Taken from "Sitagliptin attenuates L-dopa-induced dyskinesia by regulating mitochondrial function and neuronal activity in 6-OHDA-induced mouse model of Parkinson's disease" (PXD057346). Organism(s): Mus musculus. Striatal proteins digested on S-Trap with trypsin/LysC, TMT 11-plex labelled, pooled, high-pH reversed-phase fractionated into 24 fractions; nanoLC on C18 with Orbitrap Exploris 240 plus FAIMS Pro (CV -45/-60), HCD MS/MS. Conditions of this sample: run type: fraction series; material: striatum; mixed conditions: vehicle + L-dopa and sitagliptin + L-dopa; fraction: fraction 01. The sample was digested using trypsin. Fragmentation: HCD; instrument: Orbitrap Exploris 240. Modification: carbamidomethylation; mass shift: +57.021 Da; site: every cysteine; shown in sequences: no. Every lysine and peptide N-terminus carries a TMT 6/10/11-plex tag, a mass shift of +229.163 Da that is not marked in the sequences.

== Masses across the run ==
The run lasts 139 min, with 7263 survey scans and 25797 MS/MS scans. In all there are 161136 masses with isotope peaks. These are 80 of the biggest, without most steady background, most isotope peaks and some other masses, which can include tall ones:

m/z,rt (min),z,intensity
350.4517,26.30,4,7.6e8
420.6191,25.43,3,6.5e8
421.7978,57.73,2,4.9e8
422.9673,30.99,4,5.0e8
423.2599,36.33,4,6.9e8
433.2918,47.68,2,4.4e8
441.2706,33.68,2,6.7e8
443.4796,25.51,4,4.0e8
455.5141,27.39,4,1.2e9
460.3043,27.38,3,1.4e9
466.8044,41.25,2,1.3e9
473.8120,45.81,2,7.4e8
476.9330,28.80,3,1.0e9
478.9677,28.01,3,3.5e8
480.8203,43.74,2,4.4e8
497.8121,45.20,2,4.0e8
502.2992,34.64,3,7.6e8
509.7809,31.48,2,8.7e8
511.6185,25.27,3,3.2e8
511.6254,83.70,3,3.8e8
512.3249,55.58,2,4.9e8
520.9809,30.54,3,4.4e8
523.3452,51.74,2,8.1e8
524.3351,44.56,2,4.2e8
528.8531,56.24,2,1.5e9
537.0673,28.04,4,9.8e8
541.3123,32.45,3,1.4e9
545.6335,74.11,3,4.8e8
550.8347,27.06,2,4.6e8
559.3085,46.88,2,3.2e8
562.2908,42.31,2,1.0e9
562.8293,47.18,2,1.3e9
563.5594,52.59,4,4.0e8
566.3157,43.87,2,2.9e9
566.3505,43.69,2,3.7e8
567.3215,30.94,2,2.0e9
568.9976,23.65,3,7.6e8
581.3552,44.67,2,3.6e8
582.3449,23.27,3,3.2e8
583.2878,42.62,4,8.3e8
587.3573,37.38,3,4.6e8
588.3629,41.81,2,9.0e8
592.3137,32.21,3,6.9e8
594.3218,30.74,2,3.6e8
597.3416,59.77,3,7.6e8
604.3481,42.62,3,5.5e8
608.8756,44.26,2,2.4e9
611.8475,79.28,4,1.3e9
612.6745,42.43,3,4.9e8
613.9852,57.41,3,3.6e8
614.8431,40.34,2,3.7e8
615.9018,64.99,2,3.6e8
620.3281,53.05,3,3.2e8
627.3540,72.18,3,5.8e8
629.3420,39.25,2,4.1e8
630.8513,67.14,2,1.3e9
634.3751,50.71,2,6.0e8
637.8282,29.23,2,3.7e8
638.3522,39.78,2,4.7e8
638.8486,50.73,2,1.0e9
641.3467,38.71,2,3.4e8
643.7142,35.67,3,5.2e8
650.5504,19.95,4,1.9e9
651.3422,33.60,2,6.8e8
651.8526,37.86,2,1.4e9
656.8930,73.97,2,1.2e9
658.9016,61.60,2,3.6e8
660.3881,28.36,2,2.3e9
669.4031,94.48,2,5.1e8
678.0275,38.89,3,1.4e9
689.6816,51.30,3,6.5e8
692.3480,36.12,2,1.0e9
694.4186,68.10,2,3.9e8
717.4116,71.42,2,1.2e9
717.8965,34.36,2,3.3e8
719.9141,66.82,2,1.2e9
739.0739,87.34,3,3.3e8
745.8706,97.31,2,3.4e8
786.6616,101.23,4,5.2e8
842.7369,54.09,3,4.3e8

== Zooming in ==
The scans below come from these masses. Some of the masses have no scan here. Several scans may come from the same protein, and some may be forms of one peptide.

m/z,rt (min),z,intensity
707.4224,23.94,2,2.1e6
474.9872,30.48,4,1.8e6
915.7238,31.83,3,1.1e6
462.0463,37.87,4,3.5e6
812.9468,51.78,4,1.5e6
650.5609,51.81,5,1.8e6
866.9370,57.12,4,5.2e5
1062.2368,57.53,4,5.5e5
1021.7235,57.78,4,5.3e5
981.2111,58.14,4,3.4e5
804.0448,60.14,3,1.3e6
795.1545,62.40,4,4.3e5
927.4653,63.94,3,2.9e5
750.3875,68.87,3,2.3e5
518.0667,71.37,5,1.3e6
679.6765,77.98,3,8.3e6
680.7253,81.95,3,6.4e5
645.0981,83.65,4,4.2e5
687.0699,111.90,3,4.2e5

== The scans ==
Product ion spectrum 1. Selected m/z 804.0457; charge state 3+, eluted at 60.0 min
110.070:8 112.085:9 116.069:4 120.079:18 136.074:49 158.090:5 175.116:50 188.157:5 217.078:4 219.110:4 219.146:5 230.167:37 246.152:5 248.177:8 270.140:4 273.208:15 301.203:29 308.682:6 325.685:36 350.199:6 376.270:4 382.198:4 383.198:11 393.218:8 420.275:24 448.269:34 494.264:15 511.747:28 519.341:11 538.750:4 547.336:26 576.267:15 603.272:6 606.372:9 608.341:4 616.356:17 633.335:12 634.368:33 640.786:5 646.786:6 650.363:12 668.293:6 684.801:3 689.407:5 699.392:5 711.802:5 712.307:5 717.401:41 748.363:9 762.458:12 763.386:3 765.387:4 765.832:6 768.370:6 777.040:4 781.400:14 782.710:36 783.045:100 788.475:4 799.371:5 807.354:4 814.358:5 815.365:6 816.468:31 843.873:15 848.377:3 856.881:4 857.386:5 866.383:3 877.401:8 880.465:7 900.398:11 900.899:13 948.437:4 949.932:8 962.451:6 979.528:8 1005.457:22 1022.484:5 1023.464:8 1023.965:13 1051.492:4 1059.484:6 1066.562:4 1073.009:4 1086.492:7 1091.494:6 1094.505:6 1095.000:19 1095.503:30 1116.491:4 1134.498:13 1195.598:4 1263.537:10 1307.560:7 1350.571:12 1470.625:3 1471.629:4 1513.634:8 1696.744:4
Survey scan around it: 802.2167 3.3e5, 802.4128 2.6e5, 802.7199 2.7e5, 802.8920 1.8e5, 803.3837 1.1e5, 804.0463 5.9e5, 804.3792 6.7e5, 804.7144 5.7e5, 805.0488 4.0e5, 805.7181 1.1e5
Ions assigned: 175.116 = y1, 246.152 = y2, 393.218 = y3, 494.264 = y4, 650.363 = y5, 325.685 = y5++, 765.387 = y6, 383.198 = y6++, 1022.484 = y9, 511.747 = y9++, 576.267 = y10++, 640.786 = y11++, 765.832 = y13++, 815.365 = y14++, 301.203 = b1, 448.269 = b2, 547.336 = b3, 634.368 = b4, 781.400 = b5, 880.465 = b6, 158.090 = y1-NH3, 633.335 = y5-NH3, 748.363 = y6-NH3, 877.401 = y7-NH3, 948.437 = y8-NH3, 1005.457 = y9-NH3, 1134.498 = y10-NH3, 1263.537 = y11-NH3, 1350.571 = y12-NH3, 1513.634 = y13-NH3, 616.356 = b4-H2O, 717.401 = b5-CH4SO, 763.386 = b5-H2O, 816.468 = b6-CH4SO, 979.528 = b7-CH4SO, 1066.562 = b8-CH4SO, 1195.598 = b9-CH4SO, 949.932 = b15-H2O++, 273.208 = a1, 420.275 = a2, 519.341 = a3, 606.372 = a4, 782.710 = parent-CH4SO+++, 217.078 = SE internal, 219.110 = FA internal, 112.085 = imm R-NH3, 120.079 = imm F, 136.074 = imm Y, 230.167 = cleaved tag
Proposed peptide: AFVSM[Oxidation]VYSEEGAEDRTFAR, probability 0.99
From: Structural maintenance of chromosomes protein 1A (Smc1a, Q9CU62)

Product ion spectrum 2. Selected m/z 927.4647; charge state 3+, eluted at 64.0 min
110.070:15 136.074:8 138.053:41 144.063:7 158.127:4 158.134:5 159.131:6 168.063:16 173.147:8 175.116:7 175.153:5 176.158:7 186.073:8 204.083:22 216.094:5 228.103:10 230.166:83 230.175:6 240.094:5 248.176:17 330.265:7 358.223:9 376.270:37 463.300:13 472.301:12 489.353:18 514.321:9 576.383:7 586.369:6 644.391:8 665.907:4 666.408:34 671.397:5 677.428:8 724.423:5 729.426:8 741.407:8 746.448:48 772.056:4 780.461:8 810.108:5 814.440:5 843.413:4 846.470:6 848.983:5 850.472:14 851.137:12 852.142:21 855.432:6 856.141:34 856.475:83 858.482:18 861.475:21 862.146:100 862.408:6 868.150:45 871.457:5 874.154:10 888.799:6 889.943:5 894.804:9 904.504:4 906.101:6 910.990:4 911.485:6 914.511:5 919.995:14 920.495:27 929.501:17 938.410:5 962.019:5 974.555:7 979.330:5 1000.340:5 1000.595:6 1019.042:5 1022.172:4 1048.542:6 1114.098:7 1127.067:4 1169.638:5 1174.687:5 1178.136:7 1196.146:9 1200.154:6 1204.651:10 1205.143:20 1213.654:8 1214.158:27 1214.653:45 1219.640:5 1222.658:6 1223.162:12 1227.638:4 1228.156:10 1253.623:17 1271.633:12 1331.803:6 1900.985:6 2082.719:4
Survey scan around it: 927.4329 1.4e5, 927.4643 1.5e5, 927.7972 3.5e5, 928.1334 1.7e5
Ions assigned: none
Proposed peptide: unassigned

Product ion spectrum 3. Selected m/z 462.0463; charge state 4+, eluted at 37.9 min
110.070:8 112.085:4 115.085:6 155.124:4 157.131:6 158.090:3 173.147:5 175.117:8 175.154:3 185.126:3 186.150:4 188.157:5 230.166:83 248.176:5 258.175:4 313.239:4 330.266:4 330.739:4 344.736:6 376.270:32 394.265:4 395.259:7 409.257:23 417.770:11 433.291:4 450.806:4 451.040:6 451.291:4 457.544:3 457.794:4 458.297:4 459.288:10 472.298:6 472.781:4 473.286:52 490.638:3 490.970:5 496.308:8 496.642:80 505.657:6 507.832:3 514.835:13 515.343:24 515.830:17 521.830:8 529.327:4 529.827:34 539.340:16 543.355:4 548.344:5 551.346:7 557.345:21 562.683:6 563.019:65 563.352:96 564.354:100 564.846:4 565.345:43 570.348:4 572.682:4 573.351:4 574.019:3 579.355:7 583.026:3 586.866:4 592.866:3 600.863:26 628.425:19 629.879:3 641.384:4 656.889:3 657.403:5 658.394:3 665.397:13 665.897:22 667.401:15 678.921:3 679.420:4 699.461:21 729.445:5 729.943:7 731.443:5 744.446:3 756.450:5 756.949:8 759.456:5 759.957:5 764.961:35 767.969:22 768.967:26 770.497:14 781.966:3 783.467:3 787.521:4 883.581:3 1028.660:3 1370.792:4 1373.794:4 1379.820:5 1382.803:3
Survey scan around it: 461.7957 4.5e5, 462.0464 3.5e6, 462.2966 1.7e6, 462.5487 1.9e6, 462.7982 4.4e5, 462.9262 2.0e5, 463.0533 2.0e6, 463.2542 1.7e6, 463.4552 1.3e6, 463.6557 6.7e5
Ions assigned: 376.270 = y1, 787.521 = y5, 394.265 = y5++, 450.806 = y6++, 1028.660 = y7, 514.835 = y7++, 579.355 = y8++, 505.657 = y9+++, 344.736 = b2++, 409.257 = b3++, 473.286 = b4++, 529.827 = b5++, 565.345 = b6++, 600.863 = b7++, 657.403 = b8++, 490.638 = b9+++, 515.343 = y2-NH3, 258.175 = y2-NH3++, 628.425 = y3-NH3, 699.461 = y4-NH3, 770.497 = y5-NH3, 883.581 = y6-NH3, 570.348 = y8-H2O++, 457.544 = parent-H2O++++, 457.794 = parent-NH3++++, 112.085 = imm R-NH3, 230.166 = cleaved tag, 490.970 = b9+++ M+1
Proposed peptide: TKEQLAALRK, probability 0.99
From: ATPase inhibitor, mitochondrial (Atp5if1, O35143)

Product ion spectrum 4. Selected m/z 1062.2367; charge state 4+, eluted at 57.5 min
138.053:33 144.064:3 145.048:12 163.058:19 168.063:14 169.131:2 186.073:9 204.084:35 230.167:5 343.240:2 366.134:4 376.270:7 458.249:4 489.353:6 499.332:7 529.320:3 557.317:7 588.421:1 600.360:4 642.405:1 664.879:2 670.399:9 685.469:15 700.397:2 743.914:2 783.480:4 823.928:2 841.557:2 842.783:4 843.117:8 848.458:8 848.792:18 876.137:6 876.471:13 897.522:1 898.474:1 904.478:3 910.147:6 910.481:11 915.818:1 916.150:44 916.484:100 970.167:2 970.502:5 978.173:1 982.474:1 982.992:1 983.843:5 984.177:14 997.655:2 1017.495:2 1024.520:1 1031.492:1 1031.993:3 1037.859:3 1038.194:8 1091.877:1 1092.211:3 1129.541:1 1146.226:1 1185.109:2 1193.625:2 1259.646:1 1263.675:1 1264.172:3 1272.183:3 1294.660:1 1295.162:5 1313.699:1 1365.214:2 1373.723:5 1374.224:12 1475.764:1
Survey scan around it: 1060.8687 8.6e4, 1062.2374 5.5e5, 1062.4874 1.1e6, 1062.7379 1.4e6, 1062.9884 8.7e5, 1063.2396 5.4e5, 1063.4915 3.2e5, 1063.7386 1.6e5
Ions assigned: 376.270 = y1, 489.353 = y2, 588.421 = y3, 685.469 = y4, 343.240 = y4++, 841.557 = y6, 997.655 = y7, 499.332 = y7++, 600.360 = y9++, 664.879 = y10++, 700.397 = y11++, 743.914 = y12++, 823.928 = y13++, 458.249 = b3, 557.317 = b4, 670.399 = b5, 783.480 = b6, 897.522 = b7, 529.320 = a4, 642.405 = a5, 138.053 = HexNAc fragment oxonium, 144.064 = HexNAc fragment oxonium, 168.063 = HexNAc-2H2O oxonium, 186.073 = HexNAc-H2O oxonium, 204.084 = HexNAc oxonium, 366.134 = HexHexNAc oxonium, 848.458 = Y0+++, 916.150 = Y1+++, 983.843 = Y2+++, 1037.859 = Y3+++, 1091.877 = Y4+++, 1272.183 = Y0++, 1373.723 = Y1++, 230.167 = cleaved tag, 848.792 = Y0+++ M+1, 916.484 = Y1+++ M+1, 984.177 = Y2+++ M+1, 1038.194 = Y3+++ M+1, 1092.211 = Y4+++ M+1, 1374.224 = Y1++ M+1
Proposed peptide: GGNVLLNCSAESDRGVPVIK plus an N-glycan near 1703 Da; its composition is open, probability 0.90
From: Netrin receptor DCC (Dcc, P70211)

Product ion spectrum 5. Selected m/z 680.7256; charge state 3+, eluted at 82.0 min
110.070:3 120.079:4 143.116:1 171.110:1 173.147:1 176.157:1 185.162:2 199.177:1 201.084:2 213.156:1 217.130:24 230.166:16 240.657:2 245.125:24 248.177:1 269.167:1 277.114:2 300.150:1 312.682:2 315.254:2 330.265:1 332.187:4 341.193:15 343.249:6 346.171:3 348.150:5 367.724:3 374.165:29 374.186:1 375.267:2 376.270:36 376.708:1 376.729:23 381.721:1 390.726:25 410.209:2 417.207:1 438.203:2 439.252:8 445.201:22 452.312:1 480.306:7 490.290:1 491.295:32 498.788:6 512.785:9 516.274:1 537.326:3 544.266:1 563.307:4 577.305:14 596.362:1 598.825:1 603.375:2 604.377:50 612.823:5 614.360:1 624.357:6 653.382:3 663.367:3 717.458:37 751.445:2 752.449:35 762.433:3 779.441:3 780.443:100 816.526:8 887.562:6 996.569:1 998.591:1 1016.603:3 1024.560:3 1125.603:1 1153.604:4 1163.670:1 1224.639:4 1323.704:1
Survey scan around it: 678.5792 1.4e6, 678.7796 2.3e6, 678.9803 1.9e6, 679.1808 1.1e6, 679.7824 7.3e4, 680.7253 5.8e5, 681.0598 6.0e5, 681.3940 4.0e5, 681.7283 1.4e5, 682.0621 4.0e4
Ions assigned: 376.270 = y1, 491.295 = y2, 604.377 = y3, 717.458 = y4, 816.526 = y5, 887.562 = y6, 1016.603 = y7, 1163.670 = y8, 343.249 = b1, 480.306 = b2, 240.657 = b2++, 537.326 = b3, 269.167 = b3++, 624.357 = b4, 312.682 = b4++, 341.193 = b5++, 780.443 = b6, 390.726 = b6++, 439.252 = b7++, 1024.560 = b8, 512.785 = b8++, 1153.604 = b9, 577.305 = b9++, 1224.639 = b10, 612.823 = b10++, 1323.704 = b11, 998.591 = y7-H2O, 663.367 = b5-H2O, 332.187 = b5-H2O++, 762.433 = b6-H2O, 381.721 = b6-H2O++, 315.254 = a1, 452.312 = a2, 596.362 = a4, 752.449 = a6, 996.569 = a8, 1125.603 = a9, 143.116 = AV-CO internal, 171.110 = AV internal, 185.162 = VI-CO internal, 201.084 = EA internal, 213.156 = VI internal, 217.130 = PF-CO internal, 245.125 = PF internal, 277.114 = FE internal, 300.150 = EAV internal, 348.150 = FEA internal, 374.165 = PFE internal, 445.201 = PFEA internal, 544.266 = PFEAV internal, 110.070 = imm H, 120.079 = imm F, 230.166 = cleaved tag
Proposed peptide: LHGSGVPFEAVILDK, probability 0.99
From: Calsyntenin-3 (Clstn3, Q99JH7)

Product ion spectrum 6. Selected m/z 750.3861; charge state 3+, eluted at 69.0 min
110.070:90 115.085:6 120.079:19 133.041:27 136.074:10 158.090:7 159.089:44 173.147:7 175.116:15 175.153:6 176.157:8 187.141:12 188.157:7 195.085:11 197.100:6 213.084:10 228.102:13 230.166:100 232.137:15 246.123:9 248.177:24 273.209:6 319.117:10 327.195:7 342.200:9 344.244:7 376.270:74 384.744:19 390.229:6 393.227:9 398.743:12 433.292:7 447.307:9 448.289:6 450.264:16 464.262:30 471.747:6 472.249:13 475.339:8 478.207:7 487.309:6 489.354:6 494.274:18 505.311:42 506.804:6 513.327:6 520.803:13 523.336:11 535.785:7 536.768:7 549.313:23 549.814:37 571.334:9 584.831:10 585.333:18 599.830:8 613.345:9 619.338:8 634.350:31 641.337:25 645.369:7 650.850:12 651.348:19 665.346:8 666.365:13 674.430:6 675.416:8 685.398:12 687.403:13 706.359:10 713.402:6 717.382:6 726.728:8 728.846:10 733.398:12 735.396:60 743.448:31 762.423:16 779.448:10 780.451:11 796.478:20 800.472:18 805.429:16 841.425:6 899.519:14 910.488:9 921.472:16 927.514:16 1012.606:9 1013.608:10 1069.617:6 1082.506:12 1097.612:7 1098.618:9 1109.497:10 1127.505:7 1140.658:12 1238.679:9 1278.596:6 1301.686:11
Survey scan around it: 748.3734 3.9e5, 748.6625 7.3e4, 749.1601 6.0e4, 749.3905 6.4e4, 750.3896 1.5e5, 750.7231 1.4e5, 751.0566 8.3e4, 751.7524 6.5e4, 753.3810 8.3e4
Ions assigned: 376.270 = y1, 505.311 = y2, 634.350 = y3, 735.396 = y4, 921.472 = y5, 342.200 = b4++, 796.478 = b5, 398.743 = b5++, 927.514 = b6, 464.262 = b6++, 520.803 = b7++, 1097.612 = b8, 549.313 = b8++, 584.831 = b9++, 717.382 = y4-H2O, 666.365 = b4-NH3, 779.448 = b5-NH3, 390.229 = b5-NH3++, 910.488 = b6-NH3, 487.309 = a2, 899.519 = a6, 1069.617 = a8, 133.041 = imm C(cam), 159.089 = imm W, 230.166 = cleaved tag, 1098.618 = b8 M+1
Proposed peptide: REPALMIGACWTEEK, probability 0.99
From: Calsyntenin-3 (Clstn3, Q99JH7)

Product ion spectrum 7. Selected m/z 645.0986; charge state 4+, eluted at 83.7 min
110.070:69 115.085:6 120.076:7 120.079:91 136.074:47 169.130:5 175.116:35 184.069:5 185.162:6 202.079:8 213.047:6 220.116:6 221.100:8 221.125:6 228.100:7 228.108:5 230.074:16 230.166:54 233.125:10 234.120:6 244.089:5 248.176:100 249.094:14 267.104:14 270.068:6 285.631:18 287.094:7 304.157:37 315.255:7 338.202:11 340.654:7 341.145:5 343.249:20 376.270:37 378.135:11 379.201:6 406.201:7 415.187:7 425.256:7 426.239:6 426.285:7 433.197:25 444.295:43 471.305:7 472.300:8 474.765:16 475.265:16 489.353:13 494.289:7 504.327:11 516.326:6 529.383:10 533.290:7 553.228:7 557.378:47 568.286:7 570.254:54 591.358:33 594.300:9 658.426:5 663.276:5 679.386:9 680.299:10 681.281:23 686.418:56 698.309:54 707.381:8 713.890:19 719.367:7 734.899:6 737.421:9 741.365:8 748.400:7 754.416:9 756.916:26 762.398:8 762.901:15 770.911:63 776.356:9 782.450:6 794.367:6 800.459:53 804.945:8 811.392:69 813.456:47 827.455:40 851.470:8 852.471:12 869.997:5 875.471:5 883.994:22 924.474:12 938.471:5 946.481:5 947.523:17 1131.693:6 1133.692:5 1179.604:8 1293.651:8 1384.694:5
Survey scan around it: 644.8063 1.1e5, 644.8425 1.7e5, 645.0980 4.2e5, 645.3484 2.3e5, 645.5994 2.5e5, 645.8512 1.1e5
Ions assigned: none
Proposed peptide: unidentified

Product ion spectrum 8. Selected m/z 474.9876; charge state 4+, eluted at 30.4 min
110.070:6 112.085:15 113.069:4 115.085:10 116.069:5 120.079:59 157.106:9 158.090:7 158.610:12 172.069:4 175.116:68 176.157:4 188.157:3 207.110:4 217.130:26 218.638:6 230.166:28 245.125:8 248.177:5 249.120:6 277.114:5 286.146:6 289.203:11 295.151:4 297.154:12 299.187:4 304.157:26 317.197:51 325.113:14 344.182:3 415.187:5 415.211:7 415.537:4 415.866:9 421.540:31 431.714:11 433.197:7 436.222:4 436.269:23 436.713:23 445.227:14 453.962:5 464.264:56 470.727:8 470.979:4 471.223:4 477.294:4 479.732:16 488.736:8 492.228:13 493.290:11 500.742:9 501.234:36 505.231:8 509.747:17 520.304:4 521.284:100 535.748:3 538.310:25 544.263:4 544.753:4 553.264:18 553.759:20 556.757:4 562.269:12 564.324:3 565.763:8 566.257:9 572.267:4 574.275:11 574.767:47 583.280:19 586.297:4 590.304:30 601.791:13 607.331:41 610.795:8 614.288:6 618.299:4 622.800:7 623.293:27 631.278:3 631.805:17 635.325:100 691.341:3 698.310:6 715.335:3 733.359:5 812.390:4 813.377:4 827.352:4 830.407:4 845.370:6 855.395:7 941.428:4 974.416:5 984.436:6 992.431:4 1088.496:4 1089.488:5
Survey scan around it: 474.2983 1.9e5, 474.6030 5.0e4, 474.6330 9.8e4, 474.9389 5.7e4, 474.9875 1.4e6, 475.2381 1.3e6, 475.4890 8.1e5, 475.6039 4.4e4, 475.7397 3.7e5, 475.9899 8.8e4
Ions assigned: 175.116 = y1, 304.157 = y2, 433.197 = y3, 295.151 = y4++, 445.227 = y7++, 297.154 = y7+++, 509.747 = y8++, 583.280 = y9++, 631.805 = y10++, 421.540 = y10+++, 317.197 = b1, 464.264 = b2, 521.284 = b3, 635.325 = b4, 157.106 = y1-H2O, 158.090 = y1-NH3, 286.146 = y2-H2O, 415.187 = y3-H2O, 572.267 = y4-NH3, 436.222 = y7-H2O++, 436.713 = y7-NH3++, 500.742 = y8-H2O++, 501.234 = y8-NH3++, 574.275 = y9-H2O++, 574.767 = y9-NH3++, 622.800 = y10-H2O++, 623.293 = y10-NH3++, 618.299 = b4-NH3, 289.203 = a1, 436.269 = a2, 493.290 = a3, 607.331 = a4, 470.727 = parent-NH3++++, 172.069 = GN internal, 217.130 = PF-CO internal, 245.125 = PF internal, 249.120 = FE-CO internal, 277.114 = FE internal, 112.085 = imm R-NH3, 120.079 = imm F, 230.166 = cleaved tag, 470.979 = parent-NH3++++ M+1
Proposed peptide: SFGNPFEGSRREER, probability 0.99
From: Calcium/calmodulin-dependent protein kinase kinase 2 (Camkk2, Q8C078)

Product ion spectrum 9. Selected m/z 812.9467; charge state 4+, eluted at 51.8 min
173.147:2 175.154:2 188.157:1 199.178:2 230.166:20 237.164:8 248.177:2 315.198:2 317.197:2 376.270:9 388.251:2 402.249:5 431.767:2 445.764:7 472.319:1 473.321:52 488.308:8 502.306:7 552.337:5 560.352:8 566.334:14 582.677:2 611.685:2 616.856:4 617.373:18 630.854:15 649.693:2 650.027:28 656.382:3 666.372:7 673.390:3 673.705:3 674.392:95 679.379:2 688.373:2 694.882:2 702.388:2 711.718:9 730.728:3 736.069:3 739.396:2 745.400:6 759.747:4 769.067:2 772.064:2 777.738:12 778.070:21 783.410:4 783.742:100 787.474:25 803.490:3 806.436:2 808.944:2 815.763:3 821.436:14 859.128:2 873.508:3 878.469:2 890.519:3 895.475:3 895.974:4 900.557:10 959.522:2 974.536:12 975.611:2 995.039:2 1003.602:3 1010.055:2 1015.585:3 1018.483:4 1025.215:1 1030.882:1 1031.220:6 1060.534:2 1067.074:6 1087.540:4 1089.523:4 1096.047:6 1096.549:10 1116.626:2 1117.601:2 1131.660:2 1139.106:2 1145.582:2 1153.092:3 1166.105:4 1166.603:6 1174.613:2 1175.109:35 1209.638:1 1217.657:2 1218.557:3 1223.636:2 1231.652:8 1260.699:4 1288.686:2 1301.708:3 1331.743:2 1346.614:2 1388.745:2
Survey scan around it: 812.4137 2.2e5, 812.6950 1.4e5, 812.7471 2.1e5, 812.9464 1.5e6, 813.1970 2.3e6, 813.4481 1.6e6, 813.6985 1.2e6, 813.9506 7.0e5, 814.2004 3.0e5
Ions assigned: 376.270 = y1, 473.321 = y2, 237.164 = y2++, 560.352 = y3, 617.373 = y4, 674.392 = y5, 787.474 = y6, 900.557 = y7, 1015.585 = y8, 1116.626 = y9, 1301.708 = y11, 959.522 = y15++, 995.039 = y16++, 1223.636 = y20++, 317.197 = b1, 803.490 = b3, 402.249 = b3++, 890.519 = b4, 445.764 = b4++, 1003.602 = b5, 502.306 = b5++, 1131.660 = b6, 566.334 = b6++, 1260.699 = b7, 630.854 = b7++, 1331.743 = b8, 666.372 = b8++, 1388.745 = b9, 694.882 = b9++, 873.508 = b10++, 582.677 = b10+++, 611.685 = b11+++, 974.536 = b12++, 650.027 = b12+++, 1010.055 = b13++, 673.705 = b13+++, 1067.074 = b14++, 711.718 = b14+++, 1117.601 = b15++, 745.400 = b15+++, 1175.109 = b16++, 783.742 = b16+++, 1231.652 = b17++, 821.436 = b17+++, 859.128 = b18+++, 656.382 = y5-H2O, 1166.105 = b16-H2O++, 1166.603 = b16-NH3++, 975.611 = a5, 230.166 = cleaved tag
Proposed peptide: SKESLQEAGKSDANTDLIGGSPK, probability 0.99
From: Monocarboxylate transporter 1 (Slc16a1, P53986)

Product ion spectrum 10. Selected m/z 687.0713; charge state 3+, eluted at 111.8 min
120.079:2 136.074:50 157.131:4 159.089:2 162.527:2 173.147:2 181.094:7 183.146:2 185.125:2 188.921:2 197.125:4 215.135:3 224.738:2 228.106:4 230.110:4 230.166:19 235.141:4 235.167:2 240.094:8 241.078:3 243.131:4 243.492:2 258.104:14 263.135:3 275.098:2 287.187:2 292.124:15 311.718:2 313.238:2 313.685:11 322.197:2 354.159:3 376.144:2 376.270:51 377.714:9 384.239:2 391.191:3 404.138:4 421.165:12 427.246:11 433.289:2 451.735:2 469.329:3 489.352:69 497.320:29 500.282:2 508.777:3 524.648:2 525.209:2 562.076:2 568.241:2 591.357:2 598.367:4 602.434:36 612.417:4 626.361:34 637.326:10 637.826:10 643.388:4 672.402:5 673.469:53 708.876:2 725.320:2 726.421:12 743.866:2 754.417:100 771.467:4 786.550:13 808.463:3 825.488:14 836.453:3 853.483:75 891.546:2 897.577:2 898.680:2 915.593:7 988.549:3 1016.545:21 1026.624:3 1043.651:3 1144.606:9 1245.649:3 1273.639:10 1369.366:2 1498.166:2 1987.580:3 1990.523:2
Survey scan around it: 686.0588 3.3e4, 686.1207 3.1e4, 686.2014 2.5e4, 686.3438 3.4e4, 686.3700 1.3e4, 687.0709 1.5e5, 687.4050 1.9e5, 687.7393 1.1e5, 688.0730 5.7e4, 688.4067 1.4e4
Ions assigned: 376.270 = y1, 489.352 = y2, 602.434 = y3, 673.469 = y4, 786.550 = y5, 915.593 = y6, 1043.651 = y7, 287.187 = b1, 384.239 = b2, 497.320 = b3, 626.361 = b4, 754.417 = b5, 853.483 = b6, 1016.545 = b7, 1144.606 = b8, 1273.639 = b9, 897.577 = y6-H2O, 1026.624 = y7-NH3, 836.453 = b6-NH3, 469.329 = a3, 598.367 = a4, 726.421 = a5, 825.488 = a6, 988.549 = a7, 1245.649 = a9, 157.131 = IA-CO internal, 185.125 = IA internal, 215.135 = IE-CO internal, 230.110 = EQ-CO internal, 235.141 = VY-CO internal, 240.094 = EQ-H2O internal, 243.131 = IE internal, 258.104 = EQ internal, 263.135 = VY internal, 292.124 = YQ internal, 391.191 = QVY internal, 421.165 = YQE internal, 427.246 = EIAI internal, 136.074 = imm Y, 230.166 = cleaved tag
Proposed peptide: GPIEQVYQEIAILK, probability 0.99
From: Calcium/calmodulin-dependent protein kinase kinase 2 (Camkk2, Q8C078)

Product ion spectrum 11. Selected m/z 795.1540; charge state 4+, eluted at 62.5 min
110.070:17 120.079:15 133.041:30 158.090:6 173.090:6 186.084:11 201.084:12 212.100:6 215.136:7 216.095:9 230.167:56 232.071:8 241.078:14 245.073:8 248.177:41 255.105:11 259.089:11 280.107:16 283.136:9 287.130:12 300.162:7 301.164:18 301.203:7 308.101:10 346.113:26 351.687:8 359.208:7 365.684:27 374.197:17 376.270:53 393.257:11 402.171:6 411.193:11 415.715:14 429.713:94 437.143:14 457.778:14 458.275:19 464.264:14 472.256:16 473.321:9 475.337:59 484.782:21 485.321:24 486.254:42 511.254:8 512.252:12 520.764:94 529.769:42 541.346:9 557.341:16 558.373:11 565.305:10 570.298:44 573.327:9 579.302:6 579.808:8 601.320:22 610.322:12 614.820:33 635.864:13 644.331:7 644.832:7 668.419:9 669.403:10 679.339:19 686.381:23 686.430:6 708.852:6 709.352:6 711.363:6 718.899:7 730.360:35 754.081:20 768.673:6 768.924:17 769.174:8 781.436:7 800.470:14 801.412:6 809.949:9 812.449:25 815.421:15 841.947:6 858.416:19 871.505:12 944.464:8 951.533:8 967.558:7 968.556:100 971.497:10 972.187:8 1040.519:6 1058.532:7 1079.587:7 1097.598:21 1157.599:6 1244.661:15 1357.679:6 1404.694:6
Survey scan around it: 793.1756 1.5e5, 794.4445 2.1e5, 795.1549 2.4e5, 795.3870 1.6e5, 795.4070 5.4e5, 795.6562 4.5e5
Ions assigned: none
Proposed peptide: unknown

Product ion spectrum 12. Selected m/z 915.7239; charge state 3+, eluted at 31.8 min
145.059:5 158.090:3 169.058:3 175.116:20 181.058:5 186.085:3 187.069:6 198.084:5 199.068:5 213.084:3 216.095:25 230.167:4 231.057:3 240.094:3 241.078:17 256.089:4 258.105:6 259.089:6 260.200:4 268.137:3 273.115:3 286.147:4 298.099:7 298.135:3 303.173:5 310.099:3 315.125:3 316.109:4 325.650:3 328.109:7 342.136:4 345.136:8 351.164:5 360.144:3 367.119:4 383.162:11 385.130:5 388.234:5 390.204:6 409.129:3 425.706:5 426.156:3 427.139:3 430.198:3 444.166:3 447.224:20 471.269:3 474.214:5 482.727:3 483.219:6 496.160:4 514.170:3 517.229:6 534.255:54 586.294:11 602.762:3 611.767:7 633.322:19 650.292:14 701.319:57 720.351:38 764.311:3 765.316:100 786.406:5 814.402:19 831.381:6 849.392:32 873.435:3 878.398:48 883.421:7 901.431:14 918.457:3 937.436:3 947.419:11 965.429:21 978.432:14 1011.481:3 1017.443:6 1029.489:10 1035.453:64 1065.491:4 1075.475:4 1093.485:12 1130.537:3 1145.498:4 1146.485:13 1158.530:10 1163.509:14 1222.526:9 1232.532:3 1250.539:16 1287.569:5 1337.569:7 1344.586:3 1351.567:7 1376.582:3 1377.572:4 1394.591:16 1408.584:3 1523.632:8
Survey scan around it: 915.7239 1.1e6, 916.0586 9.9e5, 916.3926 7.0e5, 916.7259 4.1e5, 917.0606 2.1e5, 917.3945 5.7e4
Ions assigned: 175.116 = y1, 303.173 = y2, 390.204 = y3, 447.224 = y4, 534.255 = y5, 633.322 = y6, 720.351 = y7, 849.392 = y8, 978.432 = y9, 1035.453 = y10, 1163.509 = y11, 1250.539 = y12, 1337.569 = y13, 1394.591 = y14, 1523.632 = y15, 388.234 = b2, 650.292 = b4, 765.316 = b5, 878.398 = b6, 965.429 = b7, 1093.485 = b8, 1222.526 = b9, 1351.567 = b10, 1408.584 = b11, 158.090 = y1-NH3, 286.147 = y2-NH3, 430.198 = y4-NH3, 517.229 = y5-NH3, 831.381 = y8-H2O, 1017.443 = y10-H2O, 1145.498 = y11-H2O, 1146.485 = y11-NH3, 1232.532 = y12-H2O, 1376.582 = y14-H2O, 1377.572 = y14-NH3, 471.269 = b3-CH4SO, 586.294 = b4-CH4SO, 701.319 = b5-CH4SO, 814.402 = b6-CH4SO, 901.431 = b7-CH4SO, 947.419 = b7-H2O, 1029.489 = b8-CH4SO, 1075.475 = b8-H2O, 1158.530 = b9-CH4SO, 1287.569 = b10-CH4SO, 1344.586 = b11-CH4SO, 937.436 = a7, 1065.491 = a8, 145.059 = GS internal, 169.058 = EG-H2O internal, 186.085 = QG internal, 187.069 = EG internal, 198.084 = SQ-H2O internal, 216.095 = SQ internal, 231.057 = DD internal, 240.094 = QE-H2O internal, 241.078 = EE-H2O internal, 258.105 = QE internal, 259.089 = EE internal, 273.115 = SQG internal, 298.099 = EEG-H2O internal, 315.125 = QGE internal, 316.109 = EEG internal, 345.136 = SQE internal, 360.144 = GSSQ internal, 444.166 = QEEG internal, 230.167 = cleaved tag
Proposed peptide: GTM[Oxidation]DDISQEEGSSQGEESVSGSQR, probability 0.99
From: Structural maintenance of chromosomes protein 1A (Smc1a, Q9CU62)

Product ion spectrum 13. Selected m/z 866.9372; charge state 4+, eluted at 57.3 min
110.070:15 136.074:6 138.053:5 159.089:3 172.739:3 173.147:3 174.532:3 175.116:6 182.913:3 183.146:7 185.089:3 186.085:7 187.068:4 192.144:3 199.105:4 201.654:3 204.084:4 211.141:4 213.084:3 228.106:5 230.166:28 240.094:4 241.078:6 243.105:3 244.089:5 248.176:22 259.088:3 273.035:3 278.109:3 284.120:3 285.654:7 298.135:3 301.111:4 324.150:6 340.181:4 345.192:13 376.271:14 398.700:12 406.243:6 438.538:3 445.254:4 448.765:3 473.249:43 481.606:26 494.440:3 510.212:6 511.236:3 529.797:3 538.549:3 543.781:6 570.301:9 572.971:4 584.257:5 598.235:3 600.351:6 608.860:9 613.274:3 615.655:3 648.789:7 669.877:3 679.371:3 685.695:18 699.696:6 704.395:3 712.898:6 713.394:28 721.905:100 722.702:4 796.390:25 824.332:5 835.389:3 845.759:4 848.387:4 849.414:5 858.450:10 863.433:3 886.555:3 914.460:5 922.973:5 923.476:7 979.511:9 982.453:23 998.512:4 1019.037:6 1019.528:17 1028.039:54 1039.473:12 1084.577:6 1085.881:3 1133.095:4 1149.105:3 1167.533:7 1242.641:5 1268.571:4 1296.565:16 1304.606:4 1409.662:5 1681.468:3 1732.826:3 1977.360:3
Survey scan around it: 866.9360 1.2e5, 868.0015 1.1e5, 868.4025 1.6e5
Ions assigned: 376.271 = y1, 886.555 = y6, 608.860 = y9++, 406.243 = y9+++, 721.905 = y11++, 481.606 = y11+++, 858.450 = y14++, 922.973 = y15++, 615.655 = y15+++, 979.511 = y16++, 1028.039 = y17++, 685.695 = y17+++, 1084.577 = y18++, 1149.105 = y19++, 345.192 = b1, 473.249 = b2, 570.301 = b3, 796.390 = b5, 982.453 = b7, 1039.473 = b8, 1167.533 = b9, 1296.565 = b10, 1409.662 = b11, 600.351 = y9-NH3++, 712.898 = y11-H2O++, 713.394 = y11-NH3++, 914.460 = y15-NH3++, 1019.037 = y17-H2O++, 1019.528 = y17-NH3++, 849.414 = b6-H2O, 445.254 = a2, 1268.571 = a10, 183.146 = LP-CO internal, 185.089 = SP internal, 186.085 = GQ internal, 187.068 = AD internal, 211.141 = LP internal, 213.084 = DP internal, 244.089 = ADG internal, 298.135 = PEA internal, 301.111 = DGQ internal, 324.150 = PPE internal, 340.181 = ELP internal, 510.212 = PPEAD internal, 598.235 = PEADGQ internal, 613.274 = PLEASD internal, 230.166 = cleaved tag, 923.476 = y15++ M+1
Proposed peptide: DQPPEADGQELPLEASDPESRSPLSGRK isolated at M+1, probability 0.99
From: Calcium/calmodulin-dependent protein kinase kinase 2 (Camkk2, Q8C078)

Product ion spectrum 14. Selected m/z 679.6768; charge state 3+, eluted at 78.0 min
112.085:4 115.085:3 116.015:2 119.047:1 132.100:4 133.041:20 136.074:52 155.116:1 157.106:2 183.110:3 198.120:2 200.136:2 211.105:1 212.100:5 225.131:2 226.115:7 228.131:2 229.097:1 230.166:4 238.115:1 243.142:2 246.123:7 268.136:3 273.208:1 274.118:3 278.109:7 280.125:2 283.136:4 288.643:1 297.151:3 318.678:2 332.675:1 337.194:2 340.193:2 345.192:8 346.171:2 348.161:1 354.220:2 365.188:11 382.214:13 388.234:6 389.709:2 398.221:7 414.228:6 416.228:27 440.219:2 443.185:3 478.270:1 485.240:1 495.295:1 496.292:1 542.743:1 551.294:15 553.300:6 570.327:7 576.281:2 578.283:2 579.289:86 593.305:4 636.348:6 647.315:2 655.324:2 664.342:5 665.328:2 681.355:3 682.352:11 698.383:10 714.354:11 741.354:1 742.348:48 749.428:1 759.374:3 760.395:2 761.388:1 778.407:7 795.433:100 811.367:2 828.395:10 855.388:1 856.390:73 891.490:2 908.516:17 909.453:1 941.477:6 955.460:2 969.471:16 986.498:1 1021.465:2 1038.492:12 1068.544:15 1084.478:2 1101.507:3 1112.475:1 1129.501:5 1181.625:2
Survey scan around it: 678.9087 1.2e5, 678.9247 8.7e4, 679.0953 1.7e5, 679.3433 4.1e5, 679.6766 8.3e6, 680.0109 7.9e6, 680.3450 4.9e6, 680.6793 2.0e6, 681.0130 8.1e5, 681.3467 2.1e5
Ions assigned: 132.100 = y1, 414.228 = y4, 570.327 = y5, 698.383 = y6, 795.433 = y7, 398.221 = y7++, 908.516 = y8, 1068.544 = y9, 1181.625 = y10, 345.192 = b1, 416.228 = b2, 579.289 = b3, 742.348 = b4, 856.390 = b5, 969.471 = b6, 1129.501 = b7, 553.300 = y5-NH3, 681.355 = y6-NH3, 778.407 = y7-NH3, 389.709 = y7-NH3++, 891.490 = y8-NH3, 1112.475 = b7-NH3, 388.234 = a2, 551.294 = a3, 714.354 = a4, 828.395 = a5, 941.477 = a6, 1101.507 = a7, 198.120 = PQ-CO internal, 200.136 = NL-CO internal, 212.100 = PN internal, 226.115 = PQ internal, 228.131 = NL internal, 246.123 = LC-CO internal, 274.118 = LC internal, 278.109 = YN internal, 283.136 = PNA internal, 382.214 = PQR internal, 495.295 = LPQR internal, 593.305 = PQRPN internal, 664.342 = PQRPNA internal, 112.085 = imm R-NH3, 133.041 = imm C(cam), 136.074 = imm Y, 230.166 = cleaved tag
Proposed peptide: DAYYNLCLPQRPNAL, probability 0.99
From: Ufm1-specific protease 2 (Ufsp2, Q99K23)

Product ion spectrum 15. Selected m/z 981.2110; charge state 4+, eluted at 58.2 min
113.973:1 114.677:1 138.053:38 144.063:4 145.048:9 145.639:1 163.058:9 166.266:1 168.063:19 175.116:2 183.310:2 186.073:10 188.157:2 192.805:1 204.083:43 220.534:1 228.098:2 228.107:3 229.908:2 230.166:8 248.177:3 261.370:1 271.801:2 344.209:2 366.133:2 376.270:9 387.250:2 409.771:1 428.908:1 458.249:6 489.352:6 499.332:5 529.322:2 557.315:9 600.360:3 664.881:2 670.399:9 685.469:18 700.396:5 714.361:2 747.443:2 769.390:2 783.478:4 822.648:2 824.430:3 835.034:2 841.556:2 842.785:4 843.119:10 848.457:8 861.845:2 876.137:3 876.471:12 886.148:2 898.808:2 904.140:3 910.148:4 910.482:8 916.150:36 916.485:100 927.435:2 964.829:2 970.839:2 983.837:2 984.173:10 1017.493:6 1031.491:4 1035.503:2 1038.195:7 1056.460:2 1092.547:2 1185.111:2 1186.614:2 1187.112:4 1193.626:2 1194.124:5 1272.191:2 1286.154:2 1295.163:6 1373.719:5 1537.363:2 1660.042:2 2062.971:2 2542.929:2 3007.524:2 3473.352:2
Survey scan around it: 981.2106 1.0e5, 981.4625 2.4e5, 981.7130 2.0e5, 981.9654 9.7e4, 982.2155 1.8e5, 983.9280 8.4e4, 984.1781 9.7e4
Ions assigned: 376.270 = y1, 489.352 = y2, 685.469 = y4, 841.556 = y6, 499.332 = y7++, 600.360 = y9++, 664.881 = y10++, 700.396 = y11++, 344.209 = b2, 458.249 = b3, 557.315 = b4, 670.399 = b5, 783.478 = b6, 529.322 = a4, 138.053 = HexNAc fragment oxonium, 144.063 = HexNAc fragment oxonium, 168.063 = HexNAc-2H2O oxonium, 186.073 = HexNAc-H2O oxonium, 204.083 = HexNAc oxonium, 366.133 = HexHexNAc oxonium, 848.457 = Y0+++, 916.150 = Y1+++, 1272.191 = Y0++, 1373.719 = Y1++, 230.166 = cleaved tag, 916.485 = Y1+++ M+1
Proposed peptide: GGNVLLNCSAESDRGVPVIK carrying about 1378 Da of N-glycan of unsettled composition, probability 0.90
From: Netrin receptor DCC (Dcc, P70211)

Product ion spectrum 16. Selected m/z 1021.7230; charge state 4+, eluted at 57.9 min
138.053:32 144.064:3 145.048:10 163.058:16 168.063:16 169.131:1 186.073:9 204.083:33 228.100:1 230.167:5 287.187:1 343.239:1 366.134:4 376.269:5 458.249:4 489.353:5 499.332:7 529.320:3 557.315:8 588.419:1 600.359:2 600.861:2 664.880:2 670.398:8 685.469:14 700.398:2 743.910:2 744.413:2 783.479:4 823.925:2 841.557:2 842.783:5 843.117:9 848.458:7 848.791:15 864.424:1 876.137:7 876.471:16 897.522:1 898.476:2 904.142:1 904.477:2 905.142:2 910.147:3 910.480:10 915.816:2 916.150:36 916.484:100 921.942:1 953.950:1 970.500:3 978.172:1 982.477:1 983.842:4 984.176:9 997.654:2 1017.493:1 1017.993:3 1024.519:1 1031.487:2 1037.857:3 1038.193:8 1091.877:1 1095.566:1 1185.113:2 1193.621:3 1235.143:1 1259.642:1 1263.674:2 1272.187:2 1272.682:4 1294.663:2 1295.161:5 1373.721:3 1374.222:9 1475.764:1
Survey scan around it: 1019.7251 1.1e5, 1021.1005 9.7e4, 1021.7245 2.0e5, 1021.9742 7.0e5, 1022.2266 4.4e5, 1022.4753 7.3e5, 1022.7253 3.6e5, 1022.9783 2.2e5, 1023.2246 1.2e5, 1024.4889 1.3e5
Ions assigned: 376.269 = y1, 489.353 = y2, 588.419 = y3, 685.469 = y4, 343.239 = y4++, 841.557 = y6, 997.654 = y7, 499.332 = y7++, 600.359 = y9++, 664.880 = y10++, 700.398 = y11++, 743.910 = y12++, 823.925 = y13++, 287.187 = b1, 458.249 = b3, 557.315 = b4, 670.398 = b5, 783.479 = b6, 897.522 = b7, 529.320 = a4, 138.053 = HexNAc fragment oxonium, 144.064 = HexNAc fragment oxonium, 168.063 = HexNAc-2H2O oxonium, 186.073 = HexNAc-H2O oxonium, 204.083 = HexNAc oxonium, 366.134 = HexHexNAc oxonium, 848.458 = Y0+++, 916.150 = Y1+++, 983.842 = Y2+++, 1037.857 = Y3+++, 1091.877 = Y4+++, 1272.187 = Y0++, 1373.721 = Y1++, 230.167 = cleaved tag, 600.861 = y9++ M+1, 744.413 = y12++ M+1, 848.791 = Y0+++ M+1, 916.484 = Y1+++ M+1, 984.176 = Y2+++ M+1, 1038.193 = Y3+++ M+1, 1272.682 = Y0++ M+1, 1374.222 = Y1++ M+1
Proposed peptide: GGNVLLNCSAESDRGVPVIK carrying about 1540 Da of N-glycan of unsettled composition, probability 0.90
From: Netrin receptor DCC (Dcc, P70211)

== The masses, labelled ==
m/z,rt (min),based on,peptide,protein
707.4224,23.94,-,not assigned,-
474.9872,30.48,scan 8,SFGNPFEGSRREER,Camkk2
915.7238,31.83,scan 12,GTM[Oxidation]DDISQEEGSSQGEESVSGSQR,Smc1a
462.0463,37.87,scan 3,TKEQLAALRK,Atp5if1
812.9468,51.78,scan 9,SKESLQEAGKSDANTDLIGGSPK,Slc16a1
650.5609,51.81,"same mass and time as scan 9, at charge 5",SKESLQEAGKSDANTDLIGGSPK,Slc16a1
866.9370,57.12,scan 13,DQPPEADGQELPLEASDPESRSPLSGRK isolated at M+1,Camkk2
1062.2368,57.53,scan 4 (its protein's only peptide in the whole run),GGNVLLNCSAESDRGVPVIK carrying about 1703 Da of N-glycan of unsettled composition,Dcc (rests on one peptide)
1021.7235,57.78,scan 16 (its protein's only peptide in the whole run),"GGNVLLNCSAESDRGVPVIK with an N-glycan of about 1540 Da, composition not settled",Dcc (rests on one peptide)
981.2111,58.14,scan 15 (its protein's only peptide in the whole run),"GGNVLLNCSAESDRGVPVIK with an N-glycan of about 1378 Da, composition not settled",Dcc (rests on one peptide)
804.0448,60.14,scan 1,AFVSM[Oxidation]VYSEEGAEDRTFAR,Smc1a
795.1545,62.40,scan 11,not assigned,-
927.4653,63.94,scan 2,not assigned,-
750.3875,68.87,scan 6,REPALMIGACWTEEK,Clstn3
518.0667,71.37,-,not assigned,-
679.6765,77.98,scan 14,DAYYNLCLPQRPNAL,Ufsp2
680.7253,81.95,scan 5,LHGSGVPFEAVILDK,Clstn3
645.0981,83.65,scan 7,not assigned,-
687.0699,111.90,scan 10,GPIEQVYQEIAILK,Camkk2

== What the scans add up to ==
- Scans 1 and 12: 2 peptides of Structural maintenance of chromosomes protein 1A (Smc1a, Q9CU62). These scans cover residues 78-96 and 945-968 of its 1233 residues.
- Scans 5 and 6: 2 peptides of Calsyntenin-3 (Clstn3, Q99JH7). These scans cover residues 70-84 and 484-498 of its 956 residues.
- Scans 8, 10 and 13: 3 peptides of Calcium/calmodulin-dependent protein kinase kinase 2 (Camkk2, Q8C078). These scans cover residues 70-97, 228-241 and 495-508 of its 588 residues.